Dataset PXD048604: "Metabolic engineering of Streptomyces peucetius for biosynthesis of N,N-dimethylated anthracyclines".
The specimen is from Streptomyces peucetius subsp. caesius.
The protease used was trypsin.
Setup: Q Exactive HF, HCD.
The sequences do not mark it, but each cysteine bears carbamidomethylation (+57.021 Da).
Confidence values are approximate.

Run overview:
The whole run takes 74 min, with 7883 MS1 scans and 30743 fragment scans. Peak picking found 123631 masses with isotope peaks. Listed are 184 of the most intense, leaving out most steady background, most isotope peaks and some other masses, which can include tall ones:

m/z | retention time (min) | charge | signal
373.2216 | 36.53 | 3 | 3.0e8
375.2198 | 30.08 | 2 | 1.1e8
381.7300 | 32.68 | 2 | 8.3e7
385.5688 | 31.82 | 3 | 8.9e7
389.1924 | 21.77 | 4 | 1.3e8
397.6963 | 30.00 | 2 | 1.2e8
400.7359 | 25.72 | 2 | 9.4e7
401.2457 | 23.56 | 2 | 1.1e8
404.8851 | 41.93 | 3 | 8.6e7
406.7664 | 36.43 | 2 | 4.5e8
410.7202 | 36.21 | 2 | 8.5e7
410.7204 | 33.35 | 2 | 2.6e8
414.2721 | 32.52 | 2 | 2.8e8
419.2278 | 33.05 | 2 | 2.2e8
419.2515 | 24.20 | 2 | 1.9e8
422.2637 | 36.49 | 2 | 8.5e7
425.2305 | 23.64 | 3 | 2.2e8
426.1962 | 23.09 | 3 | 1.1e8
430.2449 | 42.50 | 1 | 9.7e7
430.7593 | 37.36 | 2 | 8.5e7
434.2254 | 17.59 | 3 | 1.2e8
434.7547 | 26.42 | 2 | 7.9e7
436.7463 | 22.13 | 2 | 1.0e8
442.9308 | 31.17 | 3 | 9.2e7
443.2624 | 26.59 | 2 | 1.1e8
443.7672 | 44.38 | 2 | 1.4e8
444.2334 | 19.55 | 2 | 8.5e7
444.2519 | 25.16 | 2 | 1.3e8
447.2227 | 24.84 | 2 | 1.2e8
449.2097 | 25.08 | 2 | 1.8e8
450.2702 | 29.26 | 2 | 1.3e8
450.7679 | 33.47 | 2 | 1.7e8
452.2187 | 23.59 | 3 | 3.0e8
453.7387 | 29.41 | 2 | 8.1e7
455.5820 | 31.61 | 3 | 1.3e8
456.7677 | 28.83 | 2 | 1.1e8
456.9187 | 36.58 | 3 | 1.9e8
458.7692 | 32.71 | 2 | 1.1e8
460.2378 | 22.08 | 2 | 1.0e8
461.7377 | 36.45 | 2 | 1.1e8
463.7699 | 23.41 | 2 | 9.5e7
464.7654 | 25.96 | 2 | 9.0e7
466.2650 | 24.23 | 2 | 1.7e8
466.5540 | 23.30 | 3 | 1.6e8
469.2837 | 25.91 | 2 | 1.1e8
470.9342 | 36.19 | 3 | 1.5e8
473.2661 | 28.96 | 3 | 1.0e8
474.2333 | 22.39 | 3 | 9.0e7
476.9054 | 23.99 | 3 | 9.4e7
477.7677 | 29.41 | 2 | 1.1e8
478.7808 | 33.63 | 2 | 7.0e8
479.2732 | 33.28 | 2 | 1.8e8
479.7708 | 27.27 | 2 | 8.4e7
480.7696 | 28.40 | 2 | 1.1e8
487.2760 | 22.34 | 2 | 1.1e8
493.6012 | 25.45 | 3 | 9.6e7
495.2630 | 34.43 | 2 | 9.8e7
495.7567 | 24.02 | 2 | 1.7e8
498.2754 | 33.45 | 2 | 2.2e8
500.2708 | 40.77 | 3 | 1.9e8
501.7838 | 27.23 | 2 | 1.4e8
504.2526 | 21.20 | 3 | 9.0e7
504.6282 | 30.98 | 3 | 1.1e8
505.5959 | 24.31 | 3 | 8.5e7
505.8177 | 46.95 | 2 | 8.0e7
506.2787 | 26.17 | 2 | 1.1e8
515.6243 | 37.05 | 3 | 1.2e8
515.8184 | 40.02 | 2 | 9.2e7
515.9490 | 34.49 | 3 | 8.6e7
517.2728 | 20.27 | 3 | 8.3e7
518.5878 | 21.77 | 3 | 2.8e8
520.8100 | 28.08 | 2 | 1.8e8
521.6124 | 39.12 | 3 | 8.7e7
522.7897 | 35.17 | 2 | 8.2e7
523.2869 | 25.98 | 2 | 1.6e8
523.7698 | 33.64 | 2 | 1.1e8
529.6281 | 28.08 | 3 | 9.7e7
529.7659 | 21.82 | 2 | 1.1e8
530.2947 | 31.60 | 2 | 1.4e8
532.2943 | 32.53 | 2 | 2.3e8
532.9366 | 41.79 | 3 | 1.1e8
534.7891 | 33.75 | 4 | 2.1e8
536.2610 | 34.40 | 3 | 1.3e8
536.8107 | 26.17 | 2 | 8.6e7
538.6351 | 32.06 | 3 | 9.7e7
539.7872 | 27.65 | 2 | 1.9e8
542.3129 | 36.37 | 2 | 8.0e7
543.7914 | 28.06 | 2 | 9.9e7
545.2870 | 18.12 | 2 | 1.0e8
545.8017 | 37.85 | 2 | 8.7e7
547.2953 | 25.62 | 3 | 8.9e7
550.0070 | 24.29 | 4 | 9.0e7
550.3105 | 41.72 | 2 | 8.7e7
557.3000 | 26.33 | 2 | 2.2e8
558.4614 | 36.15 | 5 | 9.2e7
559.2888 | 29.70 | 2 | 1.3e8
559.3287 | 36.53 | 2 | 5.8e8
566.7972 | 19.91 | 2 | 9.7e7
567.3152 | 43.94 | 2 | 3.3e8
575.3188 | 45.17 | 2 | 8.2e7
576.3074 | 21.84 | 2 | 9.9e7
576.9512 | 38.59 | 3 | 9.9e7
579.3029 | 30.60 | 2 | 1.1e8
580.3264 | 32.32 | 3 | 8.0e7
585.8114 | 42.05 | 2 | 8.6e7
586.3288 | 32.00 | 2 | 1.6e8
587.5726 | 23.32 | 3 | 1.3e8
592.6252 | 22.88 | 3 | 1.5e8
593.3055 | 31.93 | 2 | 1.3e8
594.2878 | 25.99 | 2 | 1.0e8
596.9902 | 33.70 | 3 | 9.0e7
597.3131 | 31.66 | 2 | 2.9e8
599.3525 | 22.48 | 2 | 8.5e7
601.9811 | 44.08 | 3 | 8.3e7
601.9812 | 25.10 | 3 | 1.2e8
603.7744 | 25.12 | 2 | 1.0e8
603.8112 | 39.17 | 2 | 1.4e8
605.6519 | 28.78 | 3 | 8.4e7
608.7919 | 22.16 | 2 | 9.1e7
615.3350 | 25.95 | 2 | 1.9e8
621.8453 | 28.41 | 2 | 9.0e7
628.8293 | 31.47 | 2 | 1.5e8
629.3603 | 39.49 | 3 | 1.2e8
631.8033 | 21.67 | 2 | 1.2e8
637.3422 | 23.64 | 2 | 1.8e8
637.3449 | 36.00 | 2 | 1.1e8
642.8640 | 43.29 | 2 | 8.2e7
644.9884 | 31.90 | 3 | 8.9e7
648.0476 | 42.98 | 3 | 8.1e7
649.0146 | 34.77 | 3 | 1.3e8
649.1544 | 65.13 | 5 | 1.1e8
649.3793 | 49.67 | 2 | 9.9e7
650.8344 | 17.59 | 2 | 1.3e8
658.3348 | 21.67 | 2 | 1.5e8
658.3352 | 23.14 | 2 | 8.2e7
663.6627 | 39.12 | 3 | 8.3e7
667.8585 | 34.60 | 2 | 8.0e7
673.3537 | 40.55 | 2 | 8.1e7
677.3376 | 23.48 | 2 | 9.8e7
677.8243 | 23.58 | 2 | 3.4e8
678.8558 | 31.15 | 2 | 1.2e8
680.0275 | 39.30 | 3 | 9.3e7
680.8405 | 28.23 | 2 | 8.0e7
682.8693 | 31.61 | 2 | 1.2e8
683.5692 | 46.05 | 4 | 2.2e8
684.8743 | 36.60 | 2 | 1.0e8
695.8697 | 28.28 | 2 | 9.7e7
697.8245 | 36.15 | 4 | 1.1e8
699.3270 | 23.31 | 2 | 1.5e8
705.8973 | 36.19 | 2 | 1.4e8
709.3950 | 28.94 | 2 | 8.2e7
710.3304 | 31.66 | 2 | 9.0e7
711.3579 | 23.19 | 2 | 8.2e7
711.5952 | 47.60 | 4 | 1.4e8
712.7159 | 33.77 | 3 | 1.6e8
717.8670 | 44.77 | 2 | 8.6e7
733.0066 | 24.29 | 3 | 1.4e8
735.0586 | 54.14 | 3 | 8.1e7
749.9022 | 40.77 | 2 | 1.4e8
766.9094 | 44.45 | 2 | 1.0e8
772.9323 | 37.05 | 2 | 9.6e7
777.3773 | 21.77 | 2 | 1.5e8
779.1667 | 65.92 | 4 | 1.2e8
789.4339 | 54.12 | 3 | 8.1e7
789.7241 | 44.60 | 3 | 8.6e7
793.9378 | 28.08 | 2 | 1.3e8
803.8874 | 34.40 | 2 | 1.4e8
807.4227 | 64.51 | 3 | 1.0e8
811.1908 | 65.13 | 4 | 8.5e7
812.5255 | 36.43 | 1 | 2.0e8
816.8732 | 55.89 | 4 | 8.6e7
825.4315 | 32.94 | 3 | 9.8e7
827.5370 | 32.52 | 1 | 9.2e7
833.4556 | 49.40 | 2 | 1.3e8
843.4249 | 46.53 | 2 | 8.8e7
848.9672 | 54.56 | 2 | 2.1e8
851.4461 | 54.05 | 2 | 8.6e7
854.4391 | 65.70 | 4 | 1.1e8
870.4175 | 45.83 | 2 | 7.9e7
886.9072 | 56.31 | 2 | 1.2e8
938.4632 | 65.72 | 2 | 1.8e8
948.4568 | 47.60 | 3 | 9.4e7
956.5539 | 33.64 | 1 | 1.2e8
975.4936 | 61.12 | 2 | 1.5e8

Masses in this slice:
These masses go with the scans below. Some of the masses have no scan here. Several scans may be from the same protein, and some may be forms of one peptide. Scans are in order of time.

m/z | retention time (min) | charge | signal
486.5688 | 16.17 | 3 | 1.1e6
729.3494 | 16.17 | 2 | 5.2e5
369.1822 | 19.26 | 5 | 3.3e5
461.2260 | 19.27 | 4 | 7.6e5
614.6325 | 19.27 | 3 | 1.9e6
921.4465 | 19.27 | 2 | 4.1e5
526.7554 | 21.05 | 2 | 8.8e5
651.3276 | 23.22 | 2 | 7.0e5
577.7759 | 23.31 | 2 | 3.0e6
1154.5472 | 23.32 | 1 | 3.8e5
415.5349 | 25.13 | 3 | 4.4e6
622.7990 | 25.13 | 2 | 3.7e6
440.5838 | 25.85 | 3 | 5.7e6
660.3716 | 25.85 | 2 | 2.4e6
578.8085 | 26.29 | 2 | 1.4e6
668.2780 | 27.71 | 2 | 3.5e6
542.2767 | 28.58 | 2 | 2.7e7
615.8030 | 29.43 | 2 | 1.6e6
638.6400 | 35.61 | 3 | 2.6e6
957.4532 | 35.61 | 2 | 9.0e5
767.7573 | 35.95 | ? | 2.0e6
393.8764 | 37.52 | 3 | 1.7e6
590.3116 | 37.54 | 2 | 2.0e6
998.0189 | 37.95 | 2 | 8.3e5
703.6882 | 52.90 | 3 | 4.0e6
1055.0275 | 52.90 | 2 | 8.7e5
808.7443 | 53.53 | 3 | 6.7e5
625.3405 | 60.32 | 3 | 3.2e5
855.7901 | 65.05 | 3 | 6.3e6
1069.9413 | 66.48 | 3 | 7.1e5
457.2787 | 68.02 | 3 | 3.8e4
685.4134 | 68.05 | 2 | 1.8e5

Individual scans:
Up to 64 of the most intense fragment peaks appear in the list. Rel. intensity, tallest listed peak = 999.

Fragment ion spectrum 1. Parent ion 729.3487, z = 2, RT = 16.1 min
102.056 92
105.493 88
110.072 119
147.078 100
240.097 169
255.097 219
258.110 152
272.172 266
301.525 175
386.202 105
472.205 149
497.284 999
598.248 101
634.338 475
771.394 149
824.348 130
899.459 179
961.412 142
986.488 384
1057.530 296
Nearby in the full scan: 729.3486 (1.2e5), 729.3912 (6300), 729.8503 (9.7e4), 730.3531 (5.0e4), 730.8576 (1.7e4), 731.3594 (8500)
Peak assignments: 272.17: y(2) +PR, 497.28: y(4) +PQ, 634.34: y(5) +H, 771.39: y(6) +H, 386.20: y(6)²⁺, 899.46: y(8) +GA, 986.49: y(9) +S, 1057.53: y(10) +A, 472.21: b(4), 824.35: b(8), 961.41: b(9) +H, 255.10: b(2)-H2O, 598.25: b(6)-H2O, 240.10: internal EQ-H2O, 258.11: internal EQ, 102.06: Imm-E, 110.07: Imm-H
Best candidate: (ac)-TEQASGAHHPQPR
Assignment confidence: 0.99
Runners-up: none
Protein: Acetolactate synthase (OGH68_26050, A0ABY6IC68)

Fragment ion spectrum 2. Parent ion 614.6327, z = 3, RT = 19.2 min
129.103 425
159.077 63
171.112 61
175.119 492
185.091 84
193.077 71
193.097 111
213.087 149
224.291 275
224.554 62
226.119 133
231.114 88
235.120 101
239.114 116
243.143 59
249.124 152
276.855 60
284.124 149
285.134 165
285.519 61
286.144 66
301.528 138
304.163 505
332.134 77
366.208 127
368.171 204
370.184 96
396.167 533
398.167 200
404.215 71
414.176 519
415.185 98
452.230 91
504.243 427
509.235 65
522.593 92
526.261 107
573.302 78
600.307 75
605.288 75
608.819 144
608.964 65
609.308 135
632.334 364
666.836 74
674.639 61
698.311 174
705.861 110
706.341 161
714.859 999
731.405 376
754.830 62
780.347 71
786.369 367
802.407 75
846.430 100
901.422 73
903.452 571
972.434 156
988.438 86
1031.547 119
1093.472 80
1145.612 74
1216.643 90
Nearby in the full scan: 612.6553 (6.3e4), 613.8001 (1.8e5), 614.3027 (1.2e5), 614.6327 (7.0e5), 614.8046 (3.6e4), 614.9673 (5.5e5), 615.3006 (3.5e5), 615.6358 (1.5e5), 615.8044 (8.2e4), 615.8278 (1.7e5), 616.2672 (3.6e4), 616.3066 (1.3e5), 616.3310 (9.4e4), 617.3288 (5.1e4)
Peak assignments: 175.12: y(1) +R, 304.16: y(2) +E, 504.24: y(4) +AE, 632.33: y(5) +K, 731.41: y(6) +V, 366.21: y(6)²⁺, 846.43: y(7) +D, 903.45: y(8) +G, 452.23: y(8)²⁺, 1031.55: y(9) +K, 573.30: y(10)²⁺ +N, 1216.64: y(11) +A, 608.82: y(11)²⁺, 714.86: y(13)²⁺ +PD, 522.59: y(14)³⁺ +H, 414.18: b(3) +EFH, 600.31: y(11)-NH3²⁺, 705.86: y(13)-H2O²⁺, 706.34: y(13)-NH3²⁺, 396.17: b(3)-H2O, 1093.47: b(10)-H2O, 249.12: a(2), 608.96: precursor-NH3³⁺, 185.09: internal PD-CO, 213.09: internal PD, 235.12: internal HP, 243.14: internal NK, 284.12: internal PDA, 285.13: internal FH, 398.17: internal PDAN, 526.26: internal PDANK
Best candidate: EFHPDANKGDVKAEER
Assignment confidence: 0.99
Runners-up: none

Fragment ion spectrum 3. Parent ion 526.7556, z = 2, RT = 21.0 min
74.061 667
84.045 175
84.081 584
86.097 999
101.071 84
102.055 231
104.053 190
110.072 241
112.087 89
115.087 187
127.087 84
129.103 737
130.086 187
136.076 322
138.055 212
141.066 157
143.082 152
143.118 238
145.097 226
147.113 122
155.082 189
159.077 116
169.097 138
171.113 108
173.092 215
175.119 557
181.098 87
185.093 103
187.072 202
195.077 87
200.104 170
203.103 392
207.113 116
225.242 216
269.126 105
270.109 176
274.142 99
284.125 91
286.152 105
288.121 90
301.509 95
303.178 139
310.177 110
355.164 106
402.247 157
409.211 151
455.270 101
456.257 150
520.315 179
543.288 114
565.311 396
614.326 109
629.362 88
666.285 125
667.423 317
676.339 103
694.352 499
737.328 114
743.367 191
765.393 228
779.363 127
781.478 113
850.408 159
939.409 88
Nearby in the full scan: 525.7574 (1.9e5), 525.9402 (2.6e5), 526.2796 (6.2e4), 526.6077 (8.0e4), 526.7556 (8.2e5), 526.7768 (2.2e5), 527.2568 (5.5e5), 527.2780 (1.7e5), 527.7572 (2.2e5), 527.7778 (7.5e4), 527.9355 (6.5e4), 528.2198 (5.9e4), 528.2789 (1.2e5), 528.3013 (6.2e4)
Peak assignments: 175.12: y(1) +R, 303.18: y(2) +Q, 402.25: y(3) +V, 565.31: y(4) +Y, 694.35: y(5) +E, 765.39: y(6) +A, 187.07: b(2) +AD, 288.12: b(3) +T, 286.15: y(2)-NH3, 676.34: y(5)-H2O, 270.11: b(3)-H2O, 159.08: a(2), 74.06: Imm-T, 84.05: Imm-E-H2O, 101.07: Imm-Q, 102.06: Imm-E, 112.09: Imm-R-NH3, 136.08: Imm-Y
Best candidate: ADTAEYVQR
Assignment confidence: 0.99
Runners-up: none
Protein: Large Ala/Glu-rich protein (OGH68_25180, A0ABY6IBR4)

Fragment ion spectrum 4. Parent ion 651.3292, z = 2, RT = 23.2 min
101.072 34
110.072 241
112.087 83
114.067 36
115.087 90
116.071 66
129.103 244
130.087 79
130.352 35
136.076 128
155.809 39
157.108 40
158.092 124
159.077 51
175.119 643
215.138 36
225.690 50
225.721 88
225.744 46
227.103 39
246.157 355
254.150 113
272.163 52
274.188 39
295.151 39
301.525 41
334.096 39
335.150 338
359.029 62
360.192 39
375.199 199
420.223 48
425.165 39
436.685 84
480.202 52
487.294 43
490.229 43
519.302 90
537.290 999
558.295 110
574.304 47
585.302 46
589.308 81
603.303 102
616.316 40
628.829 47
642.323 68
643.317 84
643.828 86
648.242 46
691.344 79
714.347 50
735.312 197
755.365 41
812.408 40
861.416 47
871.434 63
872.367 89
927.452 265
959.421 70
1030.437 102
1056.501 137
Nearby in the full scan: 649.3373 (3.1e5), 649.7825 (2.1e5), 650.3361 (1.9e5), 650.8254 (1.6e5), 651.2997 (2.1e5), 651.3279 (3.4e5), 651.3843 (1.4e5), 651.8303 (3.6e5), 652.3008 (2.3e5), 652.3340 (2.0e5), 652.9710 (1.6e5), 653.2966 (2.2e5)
Peak assignments: 175.12: y(1) +R, 246.16: y(2) +A, 375.20: y(3) +E, 490.23: y(4) +D, 603.30: y(5) +L, 558.30: y(9)²⁺, 927.45: b(8), 1056.50: b(9) +E, 157.11: y(1)-H2O, 158.09: y(1)-NH3, 585.30: y(5)-H2O, 159.08: a(2), 642.32: precursor-H2O²⁺, 101.07: Imm-Q, 112.09: Imm-R-NH3
Best candidate: ADREQVLDEAR
Assignment confidence: 0.98
Runners-up: none
Protein: Large Ala/Glu-rich protein (OGH68_25180, A0ABY6IBR4)

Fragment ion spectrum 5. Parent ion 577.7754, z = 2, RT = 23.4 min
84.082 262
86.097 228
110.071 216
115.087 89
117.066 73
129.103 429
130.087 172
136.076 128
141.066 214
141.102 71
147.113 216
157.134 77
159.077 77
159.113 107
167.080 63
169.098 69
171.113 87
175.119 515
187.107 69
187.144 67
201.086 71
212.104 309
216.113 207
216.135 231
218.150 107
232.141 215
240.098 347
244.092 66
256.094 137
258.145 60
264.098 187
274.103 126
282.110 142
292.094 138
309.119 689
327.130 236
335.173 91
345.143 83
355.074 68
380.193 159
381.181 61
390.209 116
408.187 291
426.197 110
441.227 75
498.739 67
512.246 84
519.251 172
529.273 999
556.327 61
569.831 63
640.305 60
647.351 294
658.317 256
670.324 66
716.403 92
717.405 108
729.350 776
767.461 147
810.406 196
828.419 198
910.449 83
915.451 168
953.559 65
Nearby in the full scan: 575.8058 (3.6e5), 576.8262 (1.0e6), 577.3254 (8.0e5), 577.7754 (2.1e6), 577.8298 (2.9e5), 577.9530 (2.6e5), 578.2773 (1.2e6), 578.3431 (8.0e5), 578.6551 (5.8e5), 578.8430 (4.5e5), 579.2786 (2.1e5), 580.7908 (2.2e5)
Peak assignments: 175.12: y(1) +R, 390.21: y(3) +SQ, 519.25: y(4) +E, 647.35: y(5) +K, 810.41: y(6) +Y, 441.23: y(7)²⁺ +A, 498.74: y(8)²⁺ +D, 159.08: b(2) +GT, 274.10: b(3) +D, 345.14: b(4) +A, 141.07: b(2)-H2O, 256.09: b(3)-H2O, 327.13: b(4)-H2O, 84.08: Imm-K-NH3, 136.08: Imm-Y
Best candidate: GTDAYKESQR
Assignment confidence: 0.99
Runners-up: none

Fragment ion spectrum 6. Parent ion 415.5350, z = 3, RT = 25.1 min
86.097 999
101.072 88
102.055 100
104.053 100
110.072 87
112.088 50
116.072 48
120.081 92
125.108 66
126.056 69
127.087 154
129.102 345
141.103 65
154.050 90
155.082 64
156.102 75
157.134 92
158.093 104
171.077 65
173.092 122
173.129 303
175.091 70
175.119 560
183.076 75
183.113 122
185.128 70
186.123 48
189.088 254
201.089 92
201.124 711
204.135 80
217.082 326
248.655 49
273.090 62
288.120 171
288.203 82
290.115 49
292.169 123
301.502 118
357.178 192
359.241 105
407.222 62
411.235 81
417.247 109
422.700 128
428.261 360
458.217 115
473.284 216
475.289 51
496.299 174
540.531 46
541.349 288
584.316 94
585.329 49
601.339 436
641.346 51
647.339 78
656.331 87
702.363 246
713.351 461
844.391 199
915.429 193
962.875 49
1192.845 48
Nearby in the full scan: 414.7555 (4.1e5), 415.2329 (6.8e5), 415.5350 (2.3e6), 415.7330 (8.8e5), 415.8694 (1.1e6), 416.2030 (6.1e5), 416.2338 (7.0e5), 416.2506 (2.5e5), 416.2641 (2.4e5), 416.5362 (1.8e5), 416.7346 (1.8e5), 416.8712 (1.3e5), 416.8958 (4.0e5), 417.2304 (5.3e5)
Peak assignments: 175.12: y(1) +R, 288.20: y(2) +I, 359.24: y(3) +A, 496.30: y(4) +H, 248.66: y(4)²⁺, 656.33: y(5) +C, 713.35: y(6) +G, 357.18: y(6)²⁺, 844.39: y(7) +M, 422.70: y(7)²⁺, 915.43: y(8) +A, 458.22: y(8)²⁺, 201.12: b(2) +LS, 158.09: y(1)-NH3, 183.11: b(2)-H2O, 173.13: a(2), 157.13: internal AI-CO, 173.09: internal EA-CO, 183.08: internal EA-H2O, 185.13: internal AI, 189.09: internal SE-CO, 201.09: internal EA, 217.08: internal SE, 288.12: internal SEA, 86.10: Imm-L/I, 102.06: Imm-E, 104.05: Imm-M, 110.07: Imm-H, 112.09: Imm-R-NH3
Best candidate: LSEAMGCHAIR
Assignment confidence: 0.99
Runners-up: none
Protein: Acetolactate synthase (OGH68_26050, A0ABY6IC68)

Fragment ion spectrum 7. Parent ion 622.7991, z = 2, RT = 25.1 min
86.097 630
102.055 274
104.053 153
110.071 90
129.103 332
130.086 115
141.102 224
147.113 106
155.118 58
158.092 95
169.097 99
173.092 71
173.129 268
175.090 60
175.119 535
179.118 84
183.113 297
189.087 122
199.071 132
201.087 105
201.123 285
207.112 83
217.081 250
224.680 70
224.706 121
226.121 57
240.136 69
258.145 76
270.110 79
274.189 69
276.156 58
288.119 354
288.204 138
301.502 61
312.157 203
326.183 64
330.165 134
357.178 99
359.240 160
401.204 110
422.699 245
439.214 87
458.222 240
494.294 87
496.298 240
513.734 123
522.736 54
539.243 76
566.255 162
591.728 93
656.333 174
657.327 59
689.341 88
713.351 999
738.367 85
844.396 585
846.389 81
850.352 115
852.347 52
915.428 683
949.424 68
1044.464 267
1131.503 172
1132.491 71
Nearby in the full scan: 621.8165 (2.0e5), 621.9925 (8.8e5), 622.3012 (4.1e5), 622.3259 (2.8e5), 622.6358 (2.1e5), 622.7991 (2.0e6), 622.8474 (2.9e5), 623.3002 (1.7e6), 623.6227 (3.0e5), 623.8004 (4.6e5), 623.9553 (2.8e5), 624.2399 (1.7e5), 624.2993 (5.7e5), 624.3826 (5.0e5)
The same neutral mass as scan 6, in a different charge state and at about the same time. The peaks in common include that scan's y(4), y(5), y(6), y(6)²⁺, y(7), y(7)²⁺, y(8) and y(8)²⁺.
Peak assignments: 175.12: y(1) +R, 288.20: y(2) +I, 359.24: y(3) +A, 496.30: y(4) +H, 656.33: y(5) +C, 713.35: y(6) +G, 357.18: y(6)²⁺, 844.40: y(7) +M, 422.70: y(7)²⁺, 915.43: y(8) +A, 458.22: y(8)²⁺, 1044.46: y(9) +E, 522.74: y(9)²⁺, 1131.50: y(10) +S, 566.26: y(10)²⁺, 201.12: b(2) +LS, 330.17: b(3) +E, 401.20: b(4) +A, 158.09: y(1)-NH3, 513.73: y(9)-H2O²⁺, 183.11: b(2)-H2O, 312.16: b(3)-H2O, 173.13: a(2), 173.09: internal EA-CO, 189.09: internal SE-CO, 199.07: internal SE-H2O, 201.09: internal EA, 217.08: internal SE, 270.11: internal SEA-H2O, 288.12: internal SEA, 86.10: Imm-L/I, 102.06: Imm-E, 104.05: Imm-M, 110.07: Imm-H
Best candidate: LSEAMGCHAIR
Assignment confidence: 0.99
Runners-up: none
Protein: Acetolactate synthase (OGH68_26050, A0ABY6IC68)

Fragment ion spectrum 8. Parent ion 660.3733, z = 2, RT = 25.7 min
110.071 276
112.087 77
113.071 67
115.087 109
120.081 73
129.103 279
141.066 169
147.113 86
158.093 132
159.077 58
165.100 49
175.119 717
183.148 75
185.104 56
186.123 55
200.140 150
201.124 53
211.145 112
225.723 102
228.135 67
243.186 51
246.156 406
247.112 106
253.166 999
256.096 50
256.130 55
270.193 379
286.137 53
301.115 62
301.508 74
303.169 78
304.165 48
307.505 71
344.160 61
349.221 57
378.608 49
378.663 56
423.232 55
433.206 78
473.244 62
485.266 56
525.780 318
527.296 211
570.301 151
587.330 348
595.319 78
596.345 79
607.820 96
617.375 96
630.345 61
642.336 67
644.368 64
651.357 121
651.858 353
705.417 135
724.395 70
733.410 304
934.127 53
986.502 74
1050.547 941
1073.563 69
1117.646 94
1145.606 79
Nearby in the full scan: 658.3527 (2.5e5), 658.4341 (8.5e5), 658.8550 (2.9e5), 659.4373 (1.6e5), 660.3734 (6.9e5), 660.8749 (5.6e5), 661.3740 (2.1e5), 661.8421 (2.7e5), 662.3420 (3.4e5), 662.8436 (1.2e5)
Peak assignments: 175.12: y(1) +R, 246.16: y(2) +A, 587.33: y(5) +PPF, 724.40: y(6) +H, 1050.55: y(10), 525.78: y(10)²⁺, 270.19: b(2) +IR, 596.35: b(6), 733.41: b(7) +H, 1145.61: b(11), 158.09: y(1)-NH3, 473.24: y(4)-NH3, 570.30: y(5)-NH3, 595.32: y(11)-NH3²⁺, 253.17: b(2)-NH3, 705.42: a(7), 651.36: precursor-H2O²⁺, 651.86: precursor-NH3²⁺, 141.07: internal SA-H2O, 159.08: internal SA, 256.13: internal PSA, 110.07: Imm-H, 112.09: Imm-R-NH3, 120.08: Imm-F
Best candidate: IRPSAAHPPFAR
Assignment confidence: 0.90
Runners-up: none

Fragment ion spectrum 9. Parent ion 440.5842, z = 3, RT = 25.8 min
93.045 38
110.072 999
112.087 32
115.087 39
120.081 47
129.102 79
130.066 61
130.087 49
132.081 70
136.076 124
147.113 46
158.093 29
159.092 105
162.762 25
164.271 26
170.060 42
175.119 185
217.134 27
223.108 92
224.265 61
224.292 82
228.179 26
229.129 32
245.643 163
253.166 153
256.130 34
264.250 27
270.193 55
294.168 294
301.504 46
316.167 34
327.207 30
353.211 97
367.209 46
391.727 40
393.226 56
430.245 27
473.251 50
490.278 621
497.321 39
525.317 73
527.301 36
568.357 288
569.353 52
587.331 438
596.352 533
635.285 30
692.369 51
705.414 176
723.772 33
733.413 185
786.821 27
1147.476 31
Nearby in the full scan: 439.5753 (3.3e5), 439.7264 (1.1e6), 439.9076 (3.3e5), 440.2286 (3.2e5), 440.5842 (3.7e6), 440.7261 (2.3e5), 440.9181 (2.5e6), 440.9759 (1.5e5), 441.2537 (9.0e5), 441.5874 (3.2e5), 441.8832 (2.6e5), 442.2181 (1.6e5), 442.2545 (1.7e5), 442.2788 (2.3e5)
The same neutral mass as scan 8, at another charge and at about the same time. Shared peaks include scan 8's b(2), b(6), b(7), y(1) and y(5).
Peak assignments: 175.12: y(1) +R, 393.23: y(3) +FA, 490.28: y(4) +P, 245.64: y(4)²⁺, 587.33: y(5) +P, 294.17: y(5)²⁺, 270.19: b(2) +IR, 525.32: b(5) +PSA, 596.35: b(6) +A, 733.41: b(7) +H, 367.21: b(7)²⁺, 158.09: y(1)-NH3, 229.13: y(2)-NH3, 473.25: y(4)-NH3, 253.17: b(2)-NH3, 497.32: a(5), 568.36: a(6), 705.41: a(7), 256.13: internal PSA, 316.17: internal PFA, 110.07: Imm-H, 112.09: Imm-R-NH3, 120.08: Imm-F
Best candidate: IRPSAAHPPFAR
Assignment confidence: 0.99
Runners-up: none

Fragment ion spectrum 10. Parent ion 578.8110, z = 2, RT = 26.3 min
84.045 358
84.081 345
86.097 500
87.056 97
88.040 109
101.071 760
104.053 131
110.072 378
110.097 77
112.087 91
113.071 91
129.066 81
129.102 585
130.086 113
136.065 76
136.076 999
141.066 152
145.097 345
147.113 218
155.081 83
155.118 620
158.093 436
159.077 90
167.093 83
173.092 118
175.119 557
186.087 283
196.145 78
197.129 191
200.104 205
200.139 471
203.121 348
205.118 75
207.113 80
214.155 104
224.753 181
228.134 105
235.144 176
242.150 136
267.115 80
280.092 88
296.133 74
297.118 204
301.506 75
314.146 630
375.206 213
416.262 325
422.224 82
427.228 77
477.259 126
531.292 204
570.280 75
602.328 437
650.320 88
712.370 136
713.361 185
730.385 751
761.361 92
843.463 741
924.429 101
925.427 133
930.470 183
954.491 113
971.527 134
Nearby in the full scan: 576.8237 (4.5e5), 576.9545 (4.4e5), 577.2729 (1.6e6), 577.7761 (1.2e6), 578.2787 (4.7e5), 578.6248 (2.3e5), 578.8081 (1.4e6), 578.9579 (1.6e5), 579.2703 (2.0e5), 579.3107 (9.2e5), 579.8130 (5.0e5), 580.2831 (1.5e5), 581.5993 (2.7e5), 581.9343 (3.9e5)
Peak assignments: 175.12: y(1) +R, 416.26: y(3) +QL, 531.29: y(4) +D, 602.33: y(5) +A, 730.39: y(6) +Q, 843.46: y(7) +I, 971.53: y(8) +Q, 186.09: b(2) +NA, 314.15: b(3) +Q, 427.23: b(4) +I, 712.37: y(6)-H2O, 713.36: y(6)-NH3, 477.26: y(8)-H2O²⁺, 296.13: b(3)-H2O, 297.12: b(3)-NH3, 87.06: a(1), 158.09: a(2), 84.05: Imm-Q-NH3, 86.10: Imm-L/I, 88.04: Imm-D, 101.07: Imm-Q, 112.09: Imm-R-NH3
Best candidate: NAQIQADQLR
Assignment confidence: 0.70
Runners-up: NAQLQADQLR (0.25)
These differ only by I and L, which have the same mass.
Protein: Large Ala/Glu-rich protein (OGH68_25180, A0ABY6IBR4)

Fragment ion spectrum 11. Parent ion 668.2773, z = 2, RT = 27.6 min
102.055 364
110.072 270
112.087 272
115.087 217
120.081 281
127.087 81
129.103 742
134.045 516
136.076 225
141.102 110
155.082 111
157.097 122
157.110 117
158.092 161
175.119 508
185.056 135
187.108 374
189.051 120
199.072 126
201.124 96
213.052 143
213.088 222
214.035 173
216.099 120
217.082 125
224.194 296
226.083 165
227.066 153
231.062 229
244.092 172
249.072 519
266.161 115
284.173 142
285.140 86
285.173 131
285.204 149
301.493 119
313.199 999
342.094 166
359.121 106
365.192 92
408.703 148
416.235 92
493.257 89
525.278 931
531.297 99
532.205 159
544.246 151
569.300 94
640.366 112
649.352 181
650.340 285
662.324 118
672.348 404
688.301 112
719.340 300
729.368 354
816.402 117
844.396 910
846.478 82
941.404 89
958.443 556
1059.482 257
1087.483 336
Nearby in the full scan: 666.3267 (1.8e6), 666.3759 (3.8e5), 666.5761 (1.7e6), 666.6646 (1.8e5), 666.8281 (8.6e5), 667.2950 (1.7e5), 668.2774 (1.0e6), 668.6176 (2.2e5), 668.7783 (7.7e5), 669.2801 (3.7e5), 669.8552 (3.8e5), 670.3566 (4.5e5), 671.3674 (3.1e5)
Peak assignments: 134.05: y(1) +D, 249.07: y(2) +D, 157.10: b(2) +GV, 313.20: b(3) +R, 525.28: b(5) +PD, 672.35: b(6) +F, 729.37: b(7) +G, 365.19: b(7)²⁺, 844.40: b(8) +D, 958.44: b(9) +N, 1087.48: b(10) +E, 544.25: b(10)²⁺, 231.06: y(2)-H2O, 941.40: b(9)-NH3, 129.10: a(2), 285.20: a(3), 816.40: a(8), 1059.48: a(10), 213.09: internal PD, 216.10: internal NE-CO, 226.08: internal NE-H2O, 244.09: internal NE, 359.12: internal DNE, 532.21: internal PDFGD, 102.06: Imm-E, 112.09: Imm-R-NH3, 120.08: Imm-F
Best candidate: GVRPDFGDNEDD
Assignment confidence: 0.99
Runners-up: none
Protein: Acetolactate synthase (OGH68_26050, A0ABY6IC68)

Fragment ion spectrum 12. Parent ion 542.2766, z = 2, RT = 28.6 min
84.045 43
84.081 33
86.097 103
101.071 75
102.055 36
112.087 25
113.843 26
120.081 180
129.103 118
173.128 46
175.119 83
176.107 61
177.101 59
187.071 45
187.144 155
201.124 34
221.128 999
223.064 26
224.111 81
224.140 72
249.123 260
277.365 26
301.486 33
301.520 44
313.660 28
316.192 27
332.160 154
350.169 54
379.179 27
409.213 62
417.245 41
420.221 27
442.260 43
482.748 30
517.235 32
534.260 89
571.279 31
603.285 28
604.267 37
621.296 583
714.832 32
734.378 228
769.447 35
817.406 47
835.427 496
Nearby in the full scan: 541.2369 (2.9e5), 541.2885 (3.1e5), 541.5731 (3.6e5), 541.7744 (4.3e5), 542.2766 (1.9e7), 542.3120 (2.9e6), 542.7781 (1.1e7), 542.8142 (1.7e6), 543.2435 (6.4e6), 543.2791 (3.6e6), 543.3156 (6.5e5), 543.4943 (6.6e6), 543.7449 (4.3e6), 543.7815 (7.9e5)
Peak assignments: no ion series assigned
Best candidate: no peptide assigned

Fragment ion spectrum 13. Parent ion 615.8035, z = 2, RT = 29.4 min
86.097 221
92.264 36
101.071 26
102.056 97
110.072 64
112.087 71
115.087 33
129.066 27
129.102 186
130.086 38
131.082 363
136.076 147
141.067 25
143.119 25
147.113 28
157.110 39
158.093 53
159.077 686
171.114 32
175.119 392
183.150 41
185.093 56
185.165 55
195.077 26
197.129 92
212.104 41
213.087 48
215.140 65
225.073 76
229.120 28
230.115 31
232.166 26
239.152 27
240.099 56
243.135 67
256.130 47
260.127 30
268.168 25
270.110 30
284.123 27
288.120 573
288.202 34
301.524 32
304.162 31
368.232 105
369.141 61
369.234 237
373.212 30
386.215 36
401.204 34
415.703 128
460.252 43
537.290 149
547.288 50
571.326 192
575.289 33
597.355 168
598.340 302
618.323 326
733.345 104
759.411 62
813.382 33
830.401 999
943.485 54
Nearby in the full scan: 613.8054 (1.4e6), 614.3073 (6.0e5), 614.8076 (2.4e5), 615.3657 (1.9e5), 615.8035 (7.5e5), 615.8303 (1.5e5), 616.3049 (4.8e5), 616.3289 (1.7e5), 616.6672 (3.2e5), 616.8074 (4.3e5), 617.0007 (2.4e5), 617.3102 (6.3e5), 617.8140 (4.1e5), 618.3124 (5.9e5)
Peak assignments: 175.12: y(1) +R, 304.16: y(2) +E, 460.25: y(4) +GV, 547.29: y(5) +S, 618.32: y(6) +A, 733.35: y(7) +D, 830.40: y(8) +P, 415.70: y(8)²⁺, 943.49: y(9) +L, 159.08: b(2) +SA, 288.12: b(3) +E, 401.20: b(4) +L, 157.11: y(1)-H2O, 158.09: y(1)-NH3, 813.38: y(8)-NH3, 141.07: b(2)-H2O, 270.11: b(3)-H2O, 131.08: a(2), 260.13: a(3), 373.21: a(4), 185.09: internal PD-CO, 213.09: internal PD, 215.14: internal EL-CO, 229.12: internal VE, 243.14: internal EL, 284.12: internal PDA, 86.10: Imm-L/I, 102.06: Imm-E, 112.09: Imm-R-NH3
Best candidate: SAELPDASGVER
Assignment confidence: 0.99
Runners-up: none

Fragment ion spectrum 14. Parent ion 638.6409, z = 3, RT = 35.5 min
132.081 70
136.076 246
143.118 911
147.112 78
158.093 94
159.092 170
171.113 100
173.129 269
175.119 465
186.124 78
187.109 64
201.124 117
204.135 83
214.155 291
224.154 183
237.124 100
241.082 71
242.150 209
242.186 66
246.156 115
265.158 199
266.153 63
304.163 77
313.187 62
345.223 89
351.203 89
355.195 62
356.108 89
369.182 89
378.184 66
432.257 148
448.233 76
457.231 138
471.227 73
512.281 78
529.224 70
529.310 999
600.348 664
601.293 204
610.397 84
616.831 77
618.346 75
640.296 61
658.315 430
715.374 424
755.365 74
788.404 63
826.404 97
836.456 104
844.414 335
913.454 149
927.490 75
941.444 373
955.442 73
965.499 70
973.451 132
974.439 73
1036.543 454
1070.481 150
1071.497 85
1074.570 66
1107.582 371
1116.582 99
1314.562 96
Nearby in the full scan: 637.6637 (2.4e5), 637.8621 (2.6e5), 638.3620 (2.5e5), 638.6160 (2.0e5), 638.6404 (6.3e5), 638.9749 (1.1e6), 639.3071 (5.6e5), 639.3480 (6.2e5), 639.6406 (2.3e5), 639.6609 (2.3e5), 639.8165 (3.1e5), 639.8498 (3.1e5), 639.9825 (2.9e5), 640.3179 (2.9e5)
Peak assignments: 175.12: y(1) +R, 246.16: y(2) +A, 345.22: y(3) +V, 432.26: y(4) +S, 529.31: y(5) +P, 265.16: y(5)²⁺, 600.35: y(6) +A, 715.37: y(7) +D, 844.41: y(8) +E, 973.45: y(9) +E, 201.12: b(2) +TV, 601.29: b(5) +RED, 658.32: b(6) +G, 755.37: b(7) +P, 378.18: b(7)²⁺, 941.44: b(8) +W, 471.23: b(8)²⁺, 1070.48: b(9) +E, 1314.56: b(11) +ED, 158.09: y(1)-NH3, 512.28: y(5)-NH3, 826.40: y(8)-H2O, 955.44: y(9)-H2O, 640.30: b(6)-H2O, 369.18: b(7)-H2O²⁺, 173.13: a(2), 913.45: a(8), 143.12: internal VA-CO, 171.11: internal VA, 187.11: internal SV, 355.20: internal APSV, 159.09: Imm-W
Best candidate: TVREDGPWEEDAPSVAR
Assignment confidence: 0.99
Runners-up: none

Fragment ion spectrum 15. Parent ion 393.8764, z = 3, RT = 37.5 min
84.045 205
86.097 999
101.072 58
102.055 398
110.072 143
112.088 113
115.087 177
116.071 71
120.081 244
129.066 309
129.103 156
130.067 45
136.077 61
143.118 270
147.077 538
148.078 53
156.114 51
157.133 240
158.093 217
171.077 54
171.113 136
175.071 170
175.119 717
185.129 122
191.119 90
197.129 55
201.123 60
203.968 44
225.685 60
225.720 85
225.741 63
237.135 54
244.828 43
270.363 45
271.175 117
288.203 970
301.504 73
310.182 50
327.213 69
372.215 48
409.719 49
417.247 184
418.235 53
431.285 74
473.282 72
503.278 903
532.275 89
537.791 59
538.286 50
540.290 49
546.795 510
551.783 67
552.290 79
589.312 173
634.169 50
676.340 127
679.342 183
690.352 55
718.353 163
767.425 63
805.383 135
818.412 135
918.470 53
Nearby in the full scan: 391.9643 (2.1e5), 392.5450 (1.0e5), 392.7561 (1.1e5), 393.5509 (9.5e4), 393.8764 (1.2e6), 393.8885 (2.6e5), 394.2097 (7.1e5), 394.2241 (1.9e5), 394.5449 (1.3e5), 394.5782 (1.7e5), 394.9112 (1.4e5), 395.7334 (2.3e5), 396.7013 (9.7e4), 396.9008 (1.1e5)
Peak assignments: 175.12: y(1) +R, 288.20: y(2) +L, 417.25: y(3) +E, 532.28: y(4) +D, 679.34: y(5) +F, 503.28: y(8)²⁺ +GLR, 546.80: y(9)²⁺ +S, 175.07: b(2) +SS, 158.09: y(1)-NH3, 271.18: y(2)-NH3, 818.41: y(6)-NH3, 537.79: y(9)-H2O²⁺, 538.29: y(9)-NH3²⁺, 147.08: a(2), 143.12: internal GL-CO, 171.11: internal GL, 327.21: internal GLR, 84.05: Imm-E-H2O, 86.10: Imm-L/I, 102.06: Imm-E, 112.09: Imm-R-NH3, 120.08: Imm-F
Best candidate: SSGLRFDELR
Assignment confidence: 0.99
Runners-up: none

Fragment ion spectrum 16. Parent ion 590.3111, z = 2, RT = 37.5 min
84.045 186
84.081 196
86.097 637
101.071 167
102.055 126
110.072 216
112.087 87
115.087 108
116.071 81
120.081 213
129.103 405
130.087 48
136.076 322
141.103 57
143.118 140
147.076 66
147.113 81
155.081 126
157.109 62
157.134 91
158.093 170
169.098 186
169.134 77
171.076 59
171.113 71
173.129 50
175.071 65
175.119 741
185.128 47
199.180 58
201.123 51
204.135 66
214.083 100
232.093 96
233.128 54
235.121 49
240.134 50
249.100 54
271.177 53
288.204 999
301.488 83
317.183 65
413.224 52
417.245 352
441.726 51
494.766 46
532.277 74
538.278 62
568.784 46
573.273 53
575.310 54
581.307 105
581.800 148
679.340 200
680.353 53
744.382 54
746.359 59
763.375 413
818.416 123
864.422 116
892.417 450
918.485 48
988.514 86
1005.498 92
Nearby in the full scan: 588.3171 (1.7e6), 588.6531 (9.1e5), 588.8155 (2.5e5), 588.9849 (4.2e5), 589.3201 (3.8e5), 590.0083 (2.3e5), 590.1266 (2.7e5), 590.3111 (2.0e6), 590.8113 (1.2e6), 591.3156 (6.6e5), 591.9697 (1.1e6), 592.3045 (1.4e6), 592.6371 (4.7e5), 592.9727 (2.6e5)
Same neutral mass as scan 15, at another charge and at about the same time. The peaks in common include scan 15's b(2), y(1), y(2), y(3), y(4) and y(5).
Peak assignments: 175.12: y(1) +R, 288.20: y(2) +L, 417.25: y(3) +E, 532.28: y(4) +D, 679.34: y(5) +F, 175.07: b(2) +SS, 232.09: b(3) +G, 763.38: b(7), 892.42: b(8) +E, 1005.50: b(9) +L, 157.11: y(1)-H2O, 158.09: y(1)-NH3, 271.18: y(2)-NH3, 818.42: y(6)-NH3, 988.51: y(8)-NH3, 494.77: y(8)-NH3²⁺, 538.28: y(9)-NH3²⁺, 214.08: b(3)-H2O, 147.08: a(2), 864.42: a(8), 581.31: precursor-H2O²⁺, 581.80: precursor-NH3²⁺, 143.12: internal GL-CO, 171.11: internal GL, 84.05: Imm-E-H2O, 86.10: Imm-L/I, 102.06: Imm-E, 112.09: Imm-R-NH3, 120.08: Imm-F
Best candidate: SSGLRFDELR
Assignment confidence: 0.99
Runners-up: none

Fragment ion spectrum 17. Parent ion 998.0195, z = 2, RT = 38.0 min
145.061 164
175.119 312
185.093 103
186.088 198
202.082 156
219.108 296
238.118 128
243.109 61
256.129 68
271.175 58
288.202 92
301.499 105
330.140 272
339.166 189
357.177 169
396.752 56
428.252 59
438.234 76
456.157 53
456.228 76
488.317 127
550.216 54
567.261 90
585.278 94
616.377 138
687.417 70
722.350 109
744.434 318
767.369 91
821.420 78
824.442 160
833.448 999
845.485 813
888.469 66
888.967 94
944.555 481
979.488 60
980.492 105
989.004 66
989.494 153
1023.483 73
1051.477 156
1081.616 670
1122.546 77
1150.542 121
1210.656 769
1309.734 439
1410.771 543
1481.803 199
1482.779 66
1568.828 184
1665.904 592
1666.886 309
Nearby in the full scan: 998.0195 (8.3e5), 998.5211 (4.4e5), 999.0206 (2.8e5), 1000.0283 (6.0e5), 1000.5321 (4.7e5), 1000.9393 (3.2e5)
Peak assignments: 175.12: y(1) +R, 288.20: y(2) +I, 488.32: y(4) +SL, 616.38: y(5) +Q, 687.42: y(6) +A, 744.43: y(7) +G, 845.49: y(8) +T, 944.56: y(9) +V, 1081.62: y(10) +H, 1210.66: y(11) +E, 1309.73: y(12) +V, 1410.77: y(13) +T, 1481.80: y(14) +A, 1568.83: y(15) +S, 1665.90: y(16) +P, 833.45: y(16)²⁺, 145.06: b(2) +SG, 202.08: b(3) +G, 330.14: b(4) +Q, 1051.48: b(11), 1150.54: b(12) +V, 271.18: y(2)-NH3, 824.44: y(16)-H2O²⁺, 888.47: y(17)-H2O²⁺, 888.97: y(17)-NH3²⁺, 567.26: b(7)-H2O, 767.37: b(9)-H2O, 1023.48: a(11), 1122.55: a(12), 989.00: precursor-H2O²⁺, 989.49: precursor-NH3²⁺, 185.09: internal PS, 186.09: internal GQ, 238.12: internal PSA-H2O, 243.11: internal GGQ, 256.13: internal PSA, 357.18: internal PSAT
Best candidate: SGGQPSATVEHVTGAQSLIR
Assignment confidence: 0.99
Runners-up: none
Protein: Acetolactate synthase (OGH68_26050, A0ABY6IC68)

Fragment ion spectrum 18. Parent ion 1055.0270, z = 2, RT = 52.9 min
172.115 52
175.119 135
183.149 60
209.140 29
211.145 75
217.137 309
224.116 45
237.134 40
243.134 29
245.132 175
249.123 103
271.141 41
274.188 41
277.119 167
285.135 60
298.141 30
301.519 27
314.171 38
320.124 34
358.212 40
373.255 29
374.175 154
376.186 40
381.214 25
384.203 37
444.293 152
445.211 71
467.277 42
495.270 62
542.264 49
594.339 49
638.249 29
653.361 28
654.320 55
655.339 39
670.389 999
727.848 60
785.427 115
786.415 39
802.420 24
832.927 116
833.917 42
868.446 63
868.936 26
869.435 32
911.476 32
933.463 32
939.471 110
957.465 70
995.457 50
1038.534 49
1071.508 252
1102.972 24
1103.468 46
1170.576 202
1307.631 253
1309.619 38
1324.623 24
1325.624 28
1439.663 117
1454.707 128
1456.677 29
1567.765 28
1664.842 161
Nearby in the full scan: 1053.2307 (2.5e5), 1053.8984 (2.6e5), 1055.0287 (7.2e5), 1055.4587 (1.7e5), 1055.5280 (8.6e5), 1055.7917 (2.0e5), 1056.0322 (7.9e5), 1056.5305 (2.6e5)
Peak assignments: 175.12: y(1) +R, 274.19: y(2) +V, 373.26: y(3) +V, 444.29: y(4) +A, 670.39: y(6) +PE, 785.43: y(7) +D, 957.47: y(9) +GD, 1071.51: y(10) +N, 1170.58: y(11) +V, 1307.63: y(12) +H, 654.32: y(12)²⁺, 1454.71: y(13) +F, 727.85: y(13)²⁺, 1567.77: y(14) +I, 1664.84: y(15) +P, 832.93: y(15)²⁺, 868.45: y(16)²⁺ +A, 245.13: b(2) +MI, 374.18: b(3) +E, 445.21: b(4) +A, 542.26: b(5) +P, 655.34: b(6) +I, 802.42: b(7) +F, 939.47: b(8) +H, 1038.53: b(9) +V, 1324.62: b(12) +NGD, 1439.66: b(13) +D, 653.36: y(6)-NH3, 217.14: a(2), 911.48: a(8), 183.15: internal PI-CO, 209.14: internal HV-CO, 211.15: internal PI, 237.13: internal HV, 243.13: internal IE, 271.14: internal VNG, 285.14: internal FH, 298.14: internal EAP, 314.17: internal IEA, 358.21: internal PIF, 384.20: internal FHV, 495.27: internal PIFH, 594.34: internal PIFHV, 1325.62: b(12) isotope
Best candidate: MIEAPIFHVNGDDPEAVVR
Assignment confidence: 0.99
Runners-up: none

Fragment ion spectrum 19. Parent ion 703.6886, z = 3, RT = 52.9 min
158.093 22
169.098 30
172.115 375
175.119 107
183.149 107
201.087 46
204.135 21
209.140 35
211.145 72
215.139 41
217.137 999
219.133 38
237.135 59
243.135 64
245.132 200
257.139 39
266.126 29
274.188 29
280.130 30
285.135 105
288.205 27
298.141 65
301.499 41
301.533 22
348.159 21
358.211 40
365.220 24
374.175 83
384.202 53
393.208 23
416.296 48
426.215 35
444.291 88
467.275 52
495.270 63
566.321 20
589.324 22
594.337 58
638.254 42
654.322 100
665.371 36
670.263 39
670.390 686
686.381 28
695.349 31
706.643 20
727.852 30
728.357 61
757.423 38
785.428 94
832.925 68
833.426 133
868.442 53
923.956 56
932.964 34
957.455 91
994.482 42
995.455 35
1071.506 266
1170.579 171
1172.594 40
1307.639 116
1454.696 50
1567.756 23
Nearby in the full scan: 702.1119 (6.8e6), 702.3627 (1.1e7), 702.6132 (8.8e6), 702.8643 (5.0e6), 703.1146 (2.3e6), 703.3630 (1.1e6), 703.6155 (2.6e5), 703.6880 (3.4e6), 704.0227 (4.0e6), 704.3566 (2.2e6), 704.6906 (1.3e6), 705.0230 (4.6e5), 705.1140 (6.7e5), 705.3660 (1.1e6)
The same neutral mass as scan 18, at another charge and at about the same time. Recurring here: that scan's y(10), y(11), y(12), y(12)²⁺, y(13), y(13)²⁺, y(15)²⁺ and y(16)²⁺.
Peak assignments: 175.12: y(1) +R, 274.19: y(2) +V, 444.29: y(4) +AV, 670.39: y(6) +PE, 393.21: y(7)²⁺ +D, 957.46: y(9) +GD, 1071.51: y(10) +N, 1170.58: y(11) +V, 1307.64: y(12) +H, 654.32: y(12)²⁺, 1454.70: y(13) +F, 727.85: y(13)²⁺, 832.93: y(15)²⁺ +PI, 868.44: y(16)²⁺ +A, 932.96: y(17)²⁺ +E, 245.13: b(2) +MI, 374.18: b(3) +E, 158.09: y(1)-NH3, 384.20: y(7)-H2O²⁺, 923.96: y(17)-H2O²⁺, 217.14: a(2), 169.10: internal AP, 183.15: internal PI-CO, 201.09: internal EA, 209.14: internal HV-CO, 211.15: internal PI, 215.14: internal IE-CO, 237.14: internal HV, 243.14: internal IE, 257.14: internal FH-CO, 280.13: internal EAP-H2O, 285.14: internal FH, 298.14: internal EAP, 358.21: internal PIF, 495.27: internal PIFH, 594.34: internal PIFHV, 833.43: y(15)²⁺ isotope
Best candidate: MIEAPIFHVNGDDPEAVVR
Assignment confidence: 0.99
Runners-up: none

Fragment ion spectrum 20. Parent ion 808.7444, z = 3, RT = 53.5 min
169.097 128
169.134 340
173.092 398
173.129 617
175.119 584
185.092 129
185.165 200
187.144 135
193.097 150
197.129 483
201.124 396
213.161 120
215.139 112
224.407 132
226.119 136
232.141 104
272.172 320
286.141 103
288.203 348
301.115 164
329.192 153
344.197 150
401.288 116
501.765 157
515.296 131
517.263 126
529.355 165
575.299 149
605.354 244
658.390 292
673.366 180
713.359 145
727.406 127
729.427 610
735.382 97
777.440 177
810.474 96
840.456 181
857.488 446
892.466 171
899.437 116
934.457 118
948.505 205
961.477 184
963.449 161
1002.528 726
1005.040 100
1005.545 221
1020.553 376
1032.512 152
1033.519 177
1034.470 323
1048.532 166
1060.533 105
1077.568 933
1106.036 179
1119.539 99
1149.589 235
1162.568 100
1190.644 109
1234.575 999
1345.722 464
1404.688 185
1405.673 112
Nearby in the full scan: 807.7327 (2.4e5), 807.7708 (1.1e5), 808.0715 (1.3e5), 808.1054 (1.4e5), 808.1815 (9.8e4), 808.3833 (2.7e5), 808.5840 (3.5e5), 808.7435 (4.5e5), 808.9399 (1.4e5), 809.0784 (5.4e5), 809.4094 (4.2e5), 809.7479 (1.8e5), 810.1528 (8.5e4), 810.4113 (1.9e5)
Peak assignments: 175.12: y(1) +R, 288.20: y(2) +L, 401.29: y(3) +L, 529.36: y(4) +Q, 658.39: y(5) +E, 729.43: y(6) +A, 857.49: y(7) +Q, 1020.55: y(8) +Y, 1077.57: y(9) +G, 1190.64: y(10) +I, 1033.52: y(18)²⁺, 201.12: b(2) +SL, 515.30: b(5) +ASR, 961.48: b(9), 1119.54: b(11) +SA, 1234.58: b(12) +D, 1404.69: b(14) +IG, 840.46: y(7)-NH3, 1002.53: y(8)-H2O, 1060.53: y(9)-NH3, 173.13: a(2), 169.10: internal PA, 286.14: internal DIG
Best candidate: SLASRPAYDSADIGYQAEQLLR
Assignment confidence: 0.98
Runners-up: none
Protein: Large Ala/Glu-rich protein (OGH68_25180, A0ABY6IBR4)

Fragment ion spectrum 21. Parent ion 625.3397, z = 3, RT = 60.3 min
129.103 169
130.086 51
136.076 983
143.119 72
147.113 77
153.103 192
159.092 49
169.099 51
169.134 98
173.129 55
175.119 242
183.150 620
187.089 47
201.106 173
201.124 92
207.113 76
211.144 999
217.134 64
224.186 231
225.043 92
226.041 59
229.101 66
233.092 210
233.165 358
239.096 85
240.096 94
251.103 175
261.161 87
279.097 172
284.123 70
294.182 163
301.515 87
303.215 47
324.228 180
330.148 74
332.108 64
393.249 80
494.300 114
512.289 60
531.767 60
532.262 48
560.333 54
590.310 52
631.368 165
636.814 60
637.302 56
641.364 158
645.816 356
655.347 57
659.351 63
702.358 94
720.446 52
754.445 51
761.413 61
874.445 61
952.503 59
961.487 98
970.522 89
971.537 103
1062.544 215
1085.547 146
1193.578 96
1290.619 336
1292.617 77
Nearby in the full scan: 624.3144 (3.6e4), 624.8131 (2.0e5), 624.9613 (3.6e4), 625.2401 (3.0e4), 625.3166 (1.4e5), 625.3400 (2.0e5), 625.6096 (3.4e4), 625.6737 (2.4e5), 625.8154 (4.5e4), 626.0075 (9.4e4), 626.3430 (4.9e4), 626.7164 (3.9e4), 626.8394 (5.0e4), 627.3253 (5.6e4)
Peak assignments: 175.12: y(1) +R, 303.22: y(2) +K, 560.33: y(4) +AW, 631.37: y(5) +A, 874.45: y(7) +NE, 961.49: y(8) +S, 1062.54: y(9) +T, 531.77: y(9)²⁺, 1193.58: y(10) +M, 1290.62: y(11) +P, 645.82: y(11)²⁺, 702.36: y(12)²⁺ +L, 261.16: b(2) +FL, 636.81: y(11)-H2O²⁺, 637.30: y(11)-NH3²⁺, 233.17: a(2), 324.23: internal LPL, 330.15: internal PMT, 159.09: Imm-W
Best candidate: FLPLLPMTSNEAAWKR
Assignment confidence: 0.99
Runners-up: none

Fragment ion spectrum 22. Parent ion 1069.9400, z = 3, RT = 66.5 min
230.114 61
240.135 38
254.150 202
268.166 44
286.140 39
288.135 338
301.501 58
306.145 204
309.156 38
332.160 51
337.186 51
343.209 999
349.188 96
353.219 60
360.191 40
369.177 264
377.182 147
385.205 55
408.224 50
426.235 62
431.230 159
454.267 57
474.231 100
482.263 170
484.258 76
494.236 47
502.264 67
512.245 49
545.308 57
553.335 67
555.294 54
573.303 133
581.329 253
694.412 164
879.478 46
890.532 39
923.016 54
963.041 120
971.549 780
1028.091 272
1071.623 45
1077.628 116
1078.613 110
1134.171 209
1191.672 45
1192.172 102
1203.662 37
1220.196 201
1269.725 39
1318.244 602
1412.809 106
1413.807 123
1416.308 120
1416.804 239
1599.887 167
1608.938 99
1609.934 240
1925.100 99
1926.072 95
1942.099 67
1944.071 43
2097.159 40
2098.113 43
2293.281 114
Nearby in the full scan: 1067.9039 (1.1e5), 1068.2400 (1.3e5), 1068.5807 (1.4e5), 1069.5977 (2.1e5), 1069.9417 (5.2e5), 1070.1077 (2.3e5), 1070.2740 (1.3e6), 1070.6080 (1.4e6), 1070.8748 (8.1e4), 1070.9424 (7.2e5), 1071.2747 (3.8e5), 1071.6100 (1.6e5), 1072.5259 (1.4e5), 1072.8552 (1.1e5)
Peak assignments: 343.21: y(3) +PAR, 484.26: y(9)²⁺, 923.02: y(18)²⁺, 1942.10: y(19) +P, 971.55: y(19)²⁺, 1028.09: y(20)²⁺ +I, 1077.63: y(21)²⁺ +V, 1134.17: y(22)²⁺ +L, 1191.67: y(23)²⁺ +D, 1220.20: y(24)²⁺ +G, 1269.73: y(25)²⁺ +V, 1318.24: y(26)²⁺ +P, 1416.31: y(28)²⁺ +PV, 306.15: b(3) +FSA, 377.18: b(4) +A, 474.23: b(5) +P, 573.30: b(6) +V, 963.04: y(19)-NH3²⁺, 288.14: b(3)-H2O, 555.29: b(6)-H2O, 349.19: a(4), 545.31: a(6), 230.11: internal SAA, 240.14: internal AAP, 254.15: internal PVG, 268.17: internal APV, 286.14: internal GDL, 353.22: internal VPVG, 369.18: internal PVGD, 482.26: internal PVGDL, 581.33: internal PVGDLV, 1192.17: y(23)²⁺ isotope, 1416.80: y(28)²⁺ isotope
Best candidate: FSAAPVPVGDLVIPPGEVVLIGLAPANRDPAR
Assignment confidence: 0.90
Runners-up: none
Protein: Putative cytochrome P450 (cyp0854, Q70AR3)

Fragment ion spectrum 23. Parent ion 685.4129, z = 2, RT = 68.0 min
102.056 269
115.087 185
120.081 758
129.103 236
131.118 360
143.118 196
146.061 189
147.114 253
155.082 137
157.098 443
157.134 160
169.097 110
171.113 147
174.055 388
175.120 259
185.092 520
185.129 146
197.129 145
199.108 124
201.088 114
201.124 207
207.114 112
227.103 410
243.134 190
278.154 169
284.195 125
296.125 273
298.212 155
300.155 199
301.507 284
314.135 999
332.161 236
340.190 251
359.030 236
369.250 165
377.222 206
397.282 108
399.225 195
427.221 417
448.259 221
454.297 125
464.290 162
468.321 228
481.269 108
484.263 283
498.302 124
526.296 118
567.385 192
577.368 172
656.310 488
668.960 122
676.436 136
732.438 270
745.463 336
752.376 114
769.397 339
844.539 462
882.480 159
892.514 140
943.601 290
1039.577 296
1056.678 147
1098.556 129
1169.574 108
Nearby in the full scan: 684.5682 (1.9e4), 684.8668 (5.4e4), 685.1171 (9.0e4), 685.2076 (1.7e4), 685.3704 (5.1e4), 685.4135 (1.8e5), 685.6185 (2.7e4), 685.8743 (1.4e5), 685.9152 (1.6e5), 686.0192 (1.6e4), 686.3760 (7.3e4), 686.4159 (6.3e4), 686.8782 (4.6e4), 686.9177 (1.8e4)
Peak assignments: 147.11: y(1) +K, 278.15: y(2) +M, 377.22: y(3) +V, 448.26: y(4) +A, 745.46: y(7) +ALL, 844.54: y(8) +V, 943.60: y(9) +V, 1056.68: y(10) +L, 185.09: b(2) +SP, 314.14: b(3) +E, 427.22: b(4) +L, 526.30: b(5) +V, 129.10: y(1)-H2O, 296.13: b(3)-H2O, 157.10: a(2), 399.23: a(4), 284.20: internal VAL, 298.21: internal ALL, 340.19: internal PEL, 369.25: internal ALLA, 397.28: internal VALL, 102.06: Imm-E
Best candidate: SPELVVALLAVMK
Assignment confidence: 0.99
Runners-up: none

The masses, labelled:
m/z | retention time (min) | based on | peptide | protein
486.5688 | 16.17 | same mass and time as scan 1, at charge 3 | (ac)-TEQASGAHHPQPR | Acetolactate synthase (A0ABY6IC68)
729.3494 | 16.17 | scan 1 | (ac)-TEQASGAHHPQPR | Acetolactate synthase (A0ABY6IC68)
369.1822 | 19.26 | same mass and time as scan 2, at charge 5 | EFHPDANKGDVKAEER | -
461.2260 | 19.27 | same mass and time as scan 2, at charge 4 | EFHPDANKGDVKAEER | -
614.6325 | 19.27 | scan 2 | EFHPDANKGDVKAEER | -
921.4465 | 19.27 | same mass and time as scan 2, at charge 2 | EFHPDANKGDVKAEER | -
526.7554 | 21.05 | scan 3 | ADTAEYVQR | Large Ala/Glu-rich protein (A0ABY6IBR4)
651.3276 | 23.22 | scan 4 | ADREQVLDEAR | Large Ala/Glu-rich protein (A0ABY6IBR4)
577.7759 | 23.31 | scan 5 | GTDAYKESQR | -
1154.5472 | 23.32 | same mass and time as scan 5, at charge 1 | GTDAYKESQR | -
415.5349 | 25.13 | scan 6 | LSEAMGCHAIR | Acetolactate synthase (A0ABY6IC68)
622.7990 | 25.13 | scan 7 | LSEAMGCHAIR | Acetolactate synthase (A0ABY6IC68)
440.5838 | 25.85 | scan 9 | IRPSAAHPPFAR | -
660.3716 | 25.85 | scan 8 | IRPSAAHPPFAR | -
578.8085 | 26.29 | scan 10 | NAQIQADQLR (I or L uncertain) | Large Ala/Glu-rich protein (A0ABY6IBR4)
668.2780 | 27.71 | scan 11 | GVRPDFGDNEDD | Acetolactate synthase (A0ABY6IC68)
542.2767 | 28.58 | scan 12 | unassigned | -
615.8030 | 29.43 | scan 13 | SAELPDASGVER | -
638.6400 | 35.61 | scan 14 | TVREDGPWEEDAPSVAR | -
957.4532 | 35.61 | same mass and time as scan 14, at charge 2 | TVREDGPWEEDAPSVAR | -
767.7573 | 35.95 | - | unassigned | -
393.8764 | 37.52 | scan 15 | SSGLRFDELR | -
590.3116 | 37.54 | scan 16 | SSGLRFDELR | -
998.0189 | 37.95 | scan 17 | SGGQPSATVEHVTGAQSLIR | Acetolactate synthase (A0ABY6IC68)
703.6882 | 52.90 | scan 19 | MIEAPIFHVNGDDPEAVVR | -
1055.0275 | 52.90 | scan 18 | MIEAPIFHVNGDDPEAVVR | -
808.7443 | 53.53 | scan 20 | SLASRPAYDSADIGYQAEQLLR | Large Ala/Glu-rich protein (A0ABY6IBR4)
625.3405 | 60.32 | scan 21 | FLPLLPMTSNEAAWKR | -
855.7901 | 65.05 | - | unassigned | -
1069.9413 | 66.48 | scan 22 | FSAAPVPVGDLVIPPGEVVLIGLAPANRDPAR | Putative cytochrome P450 (Q70AR3)
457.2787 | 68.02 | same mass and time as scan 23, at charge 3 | SPELVVALLAVMK | -
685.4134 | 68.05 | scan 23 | SPELVVALLAVMK | -

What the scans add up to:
- Scans 1, 6, 7, 11 and 17: 4 peptides of Acetolactate synthase (OGH68_26050, A0ABY6IC68). These scans cover residues 2-14, 17-36, 549-559 and 611-622 of its 622 residues.
- Scans 3, 4, 10 and 20: 4 peptides of Large Ala/Glu-rich protein (OGH68_25180, A0ABY6IBR4). These scans cover residues 58-89, 869-877 and 971-981 of its 1367 residues.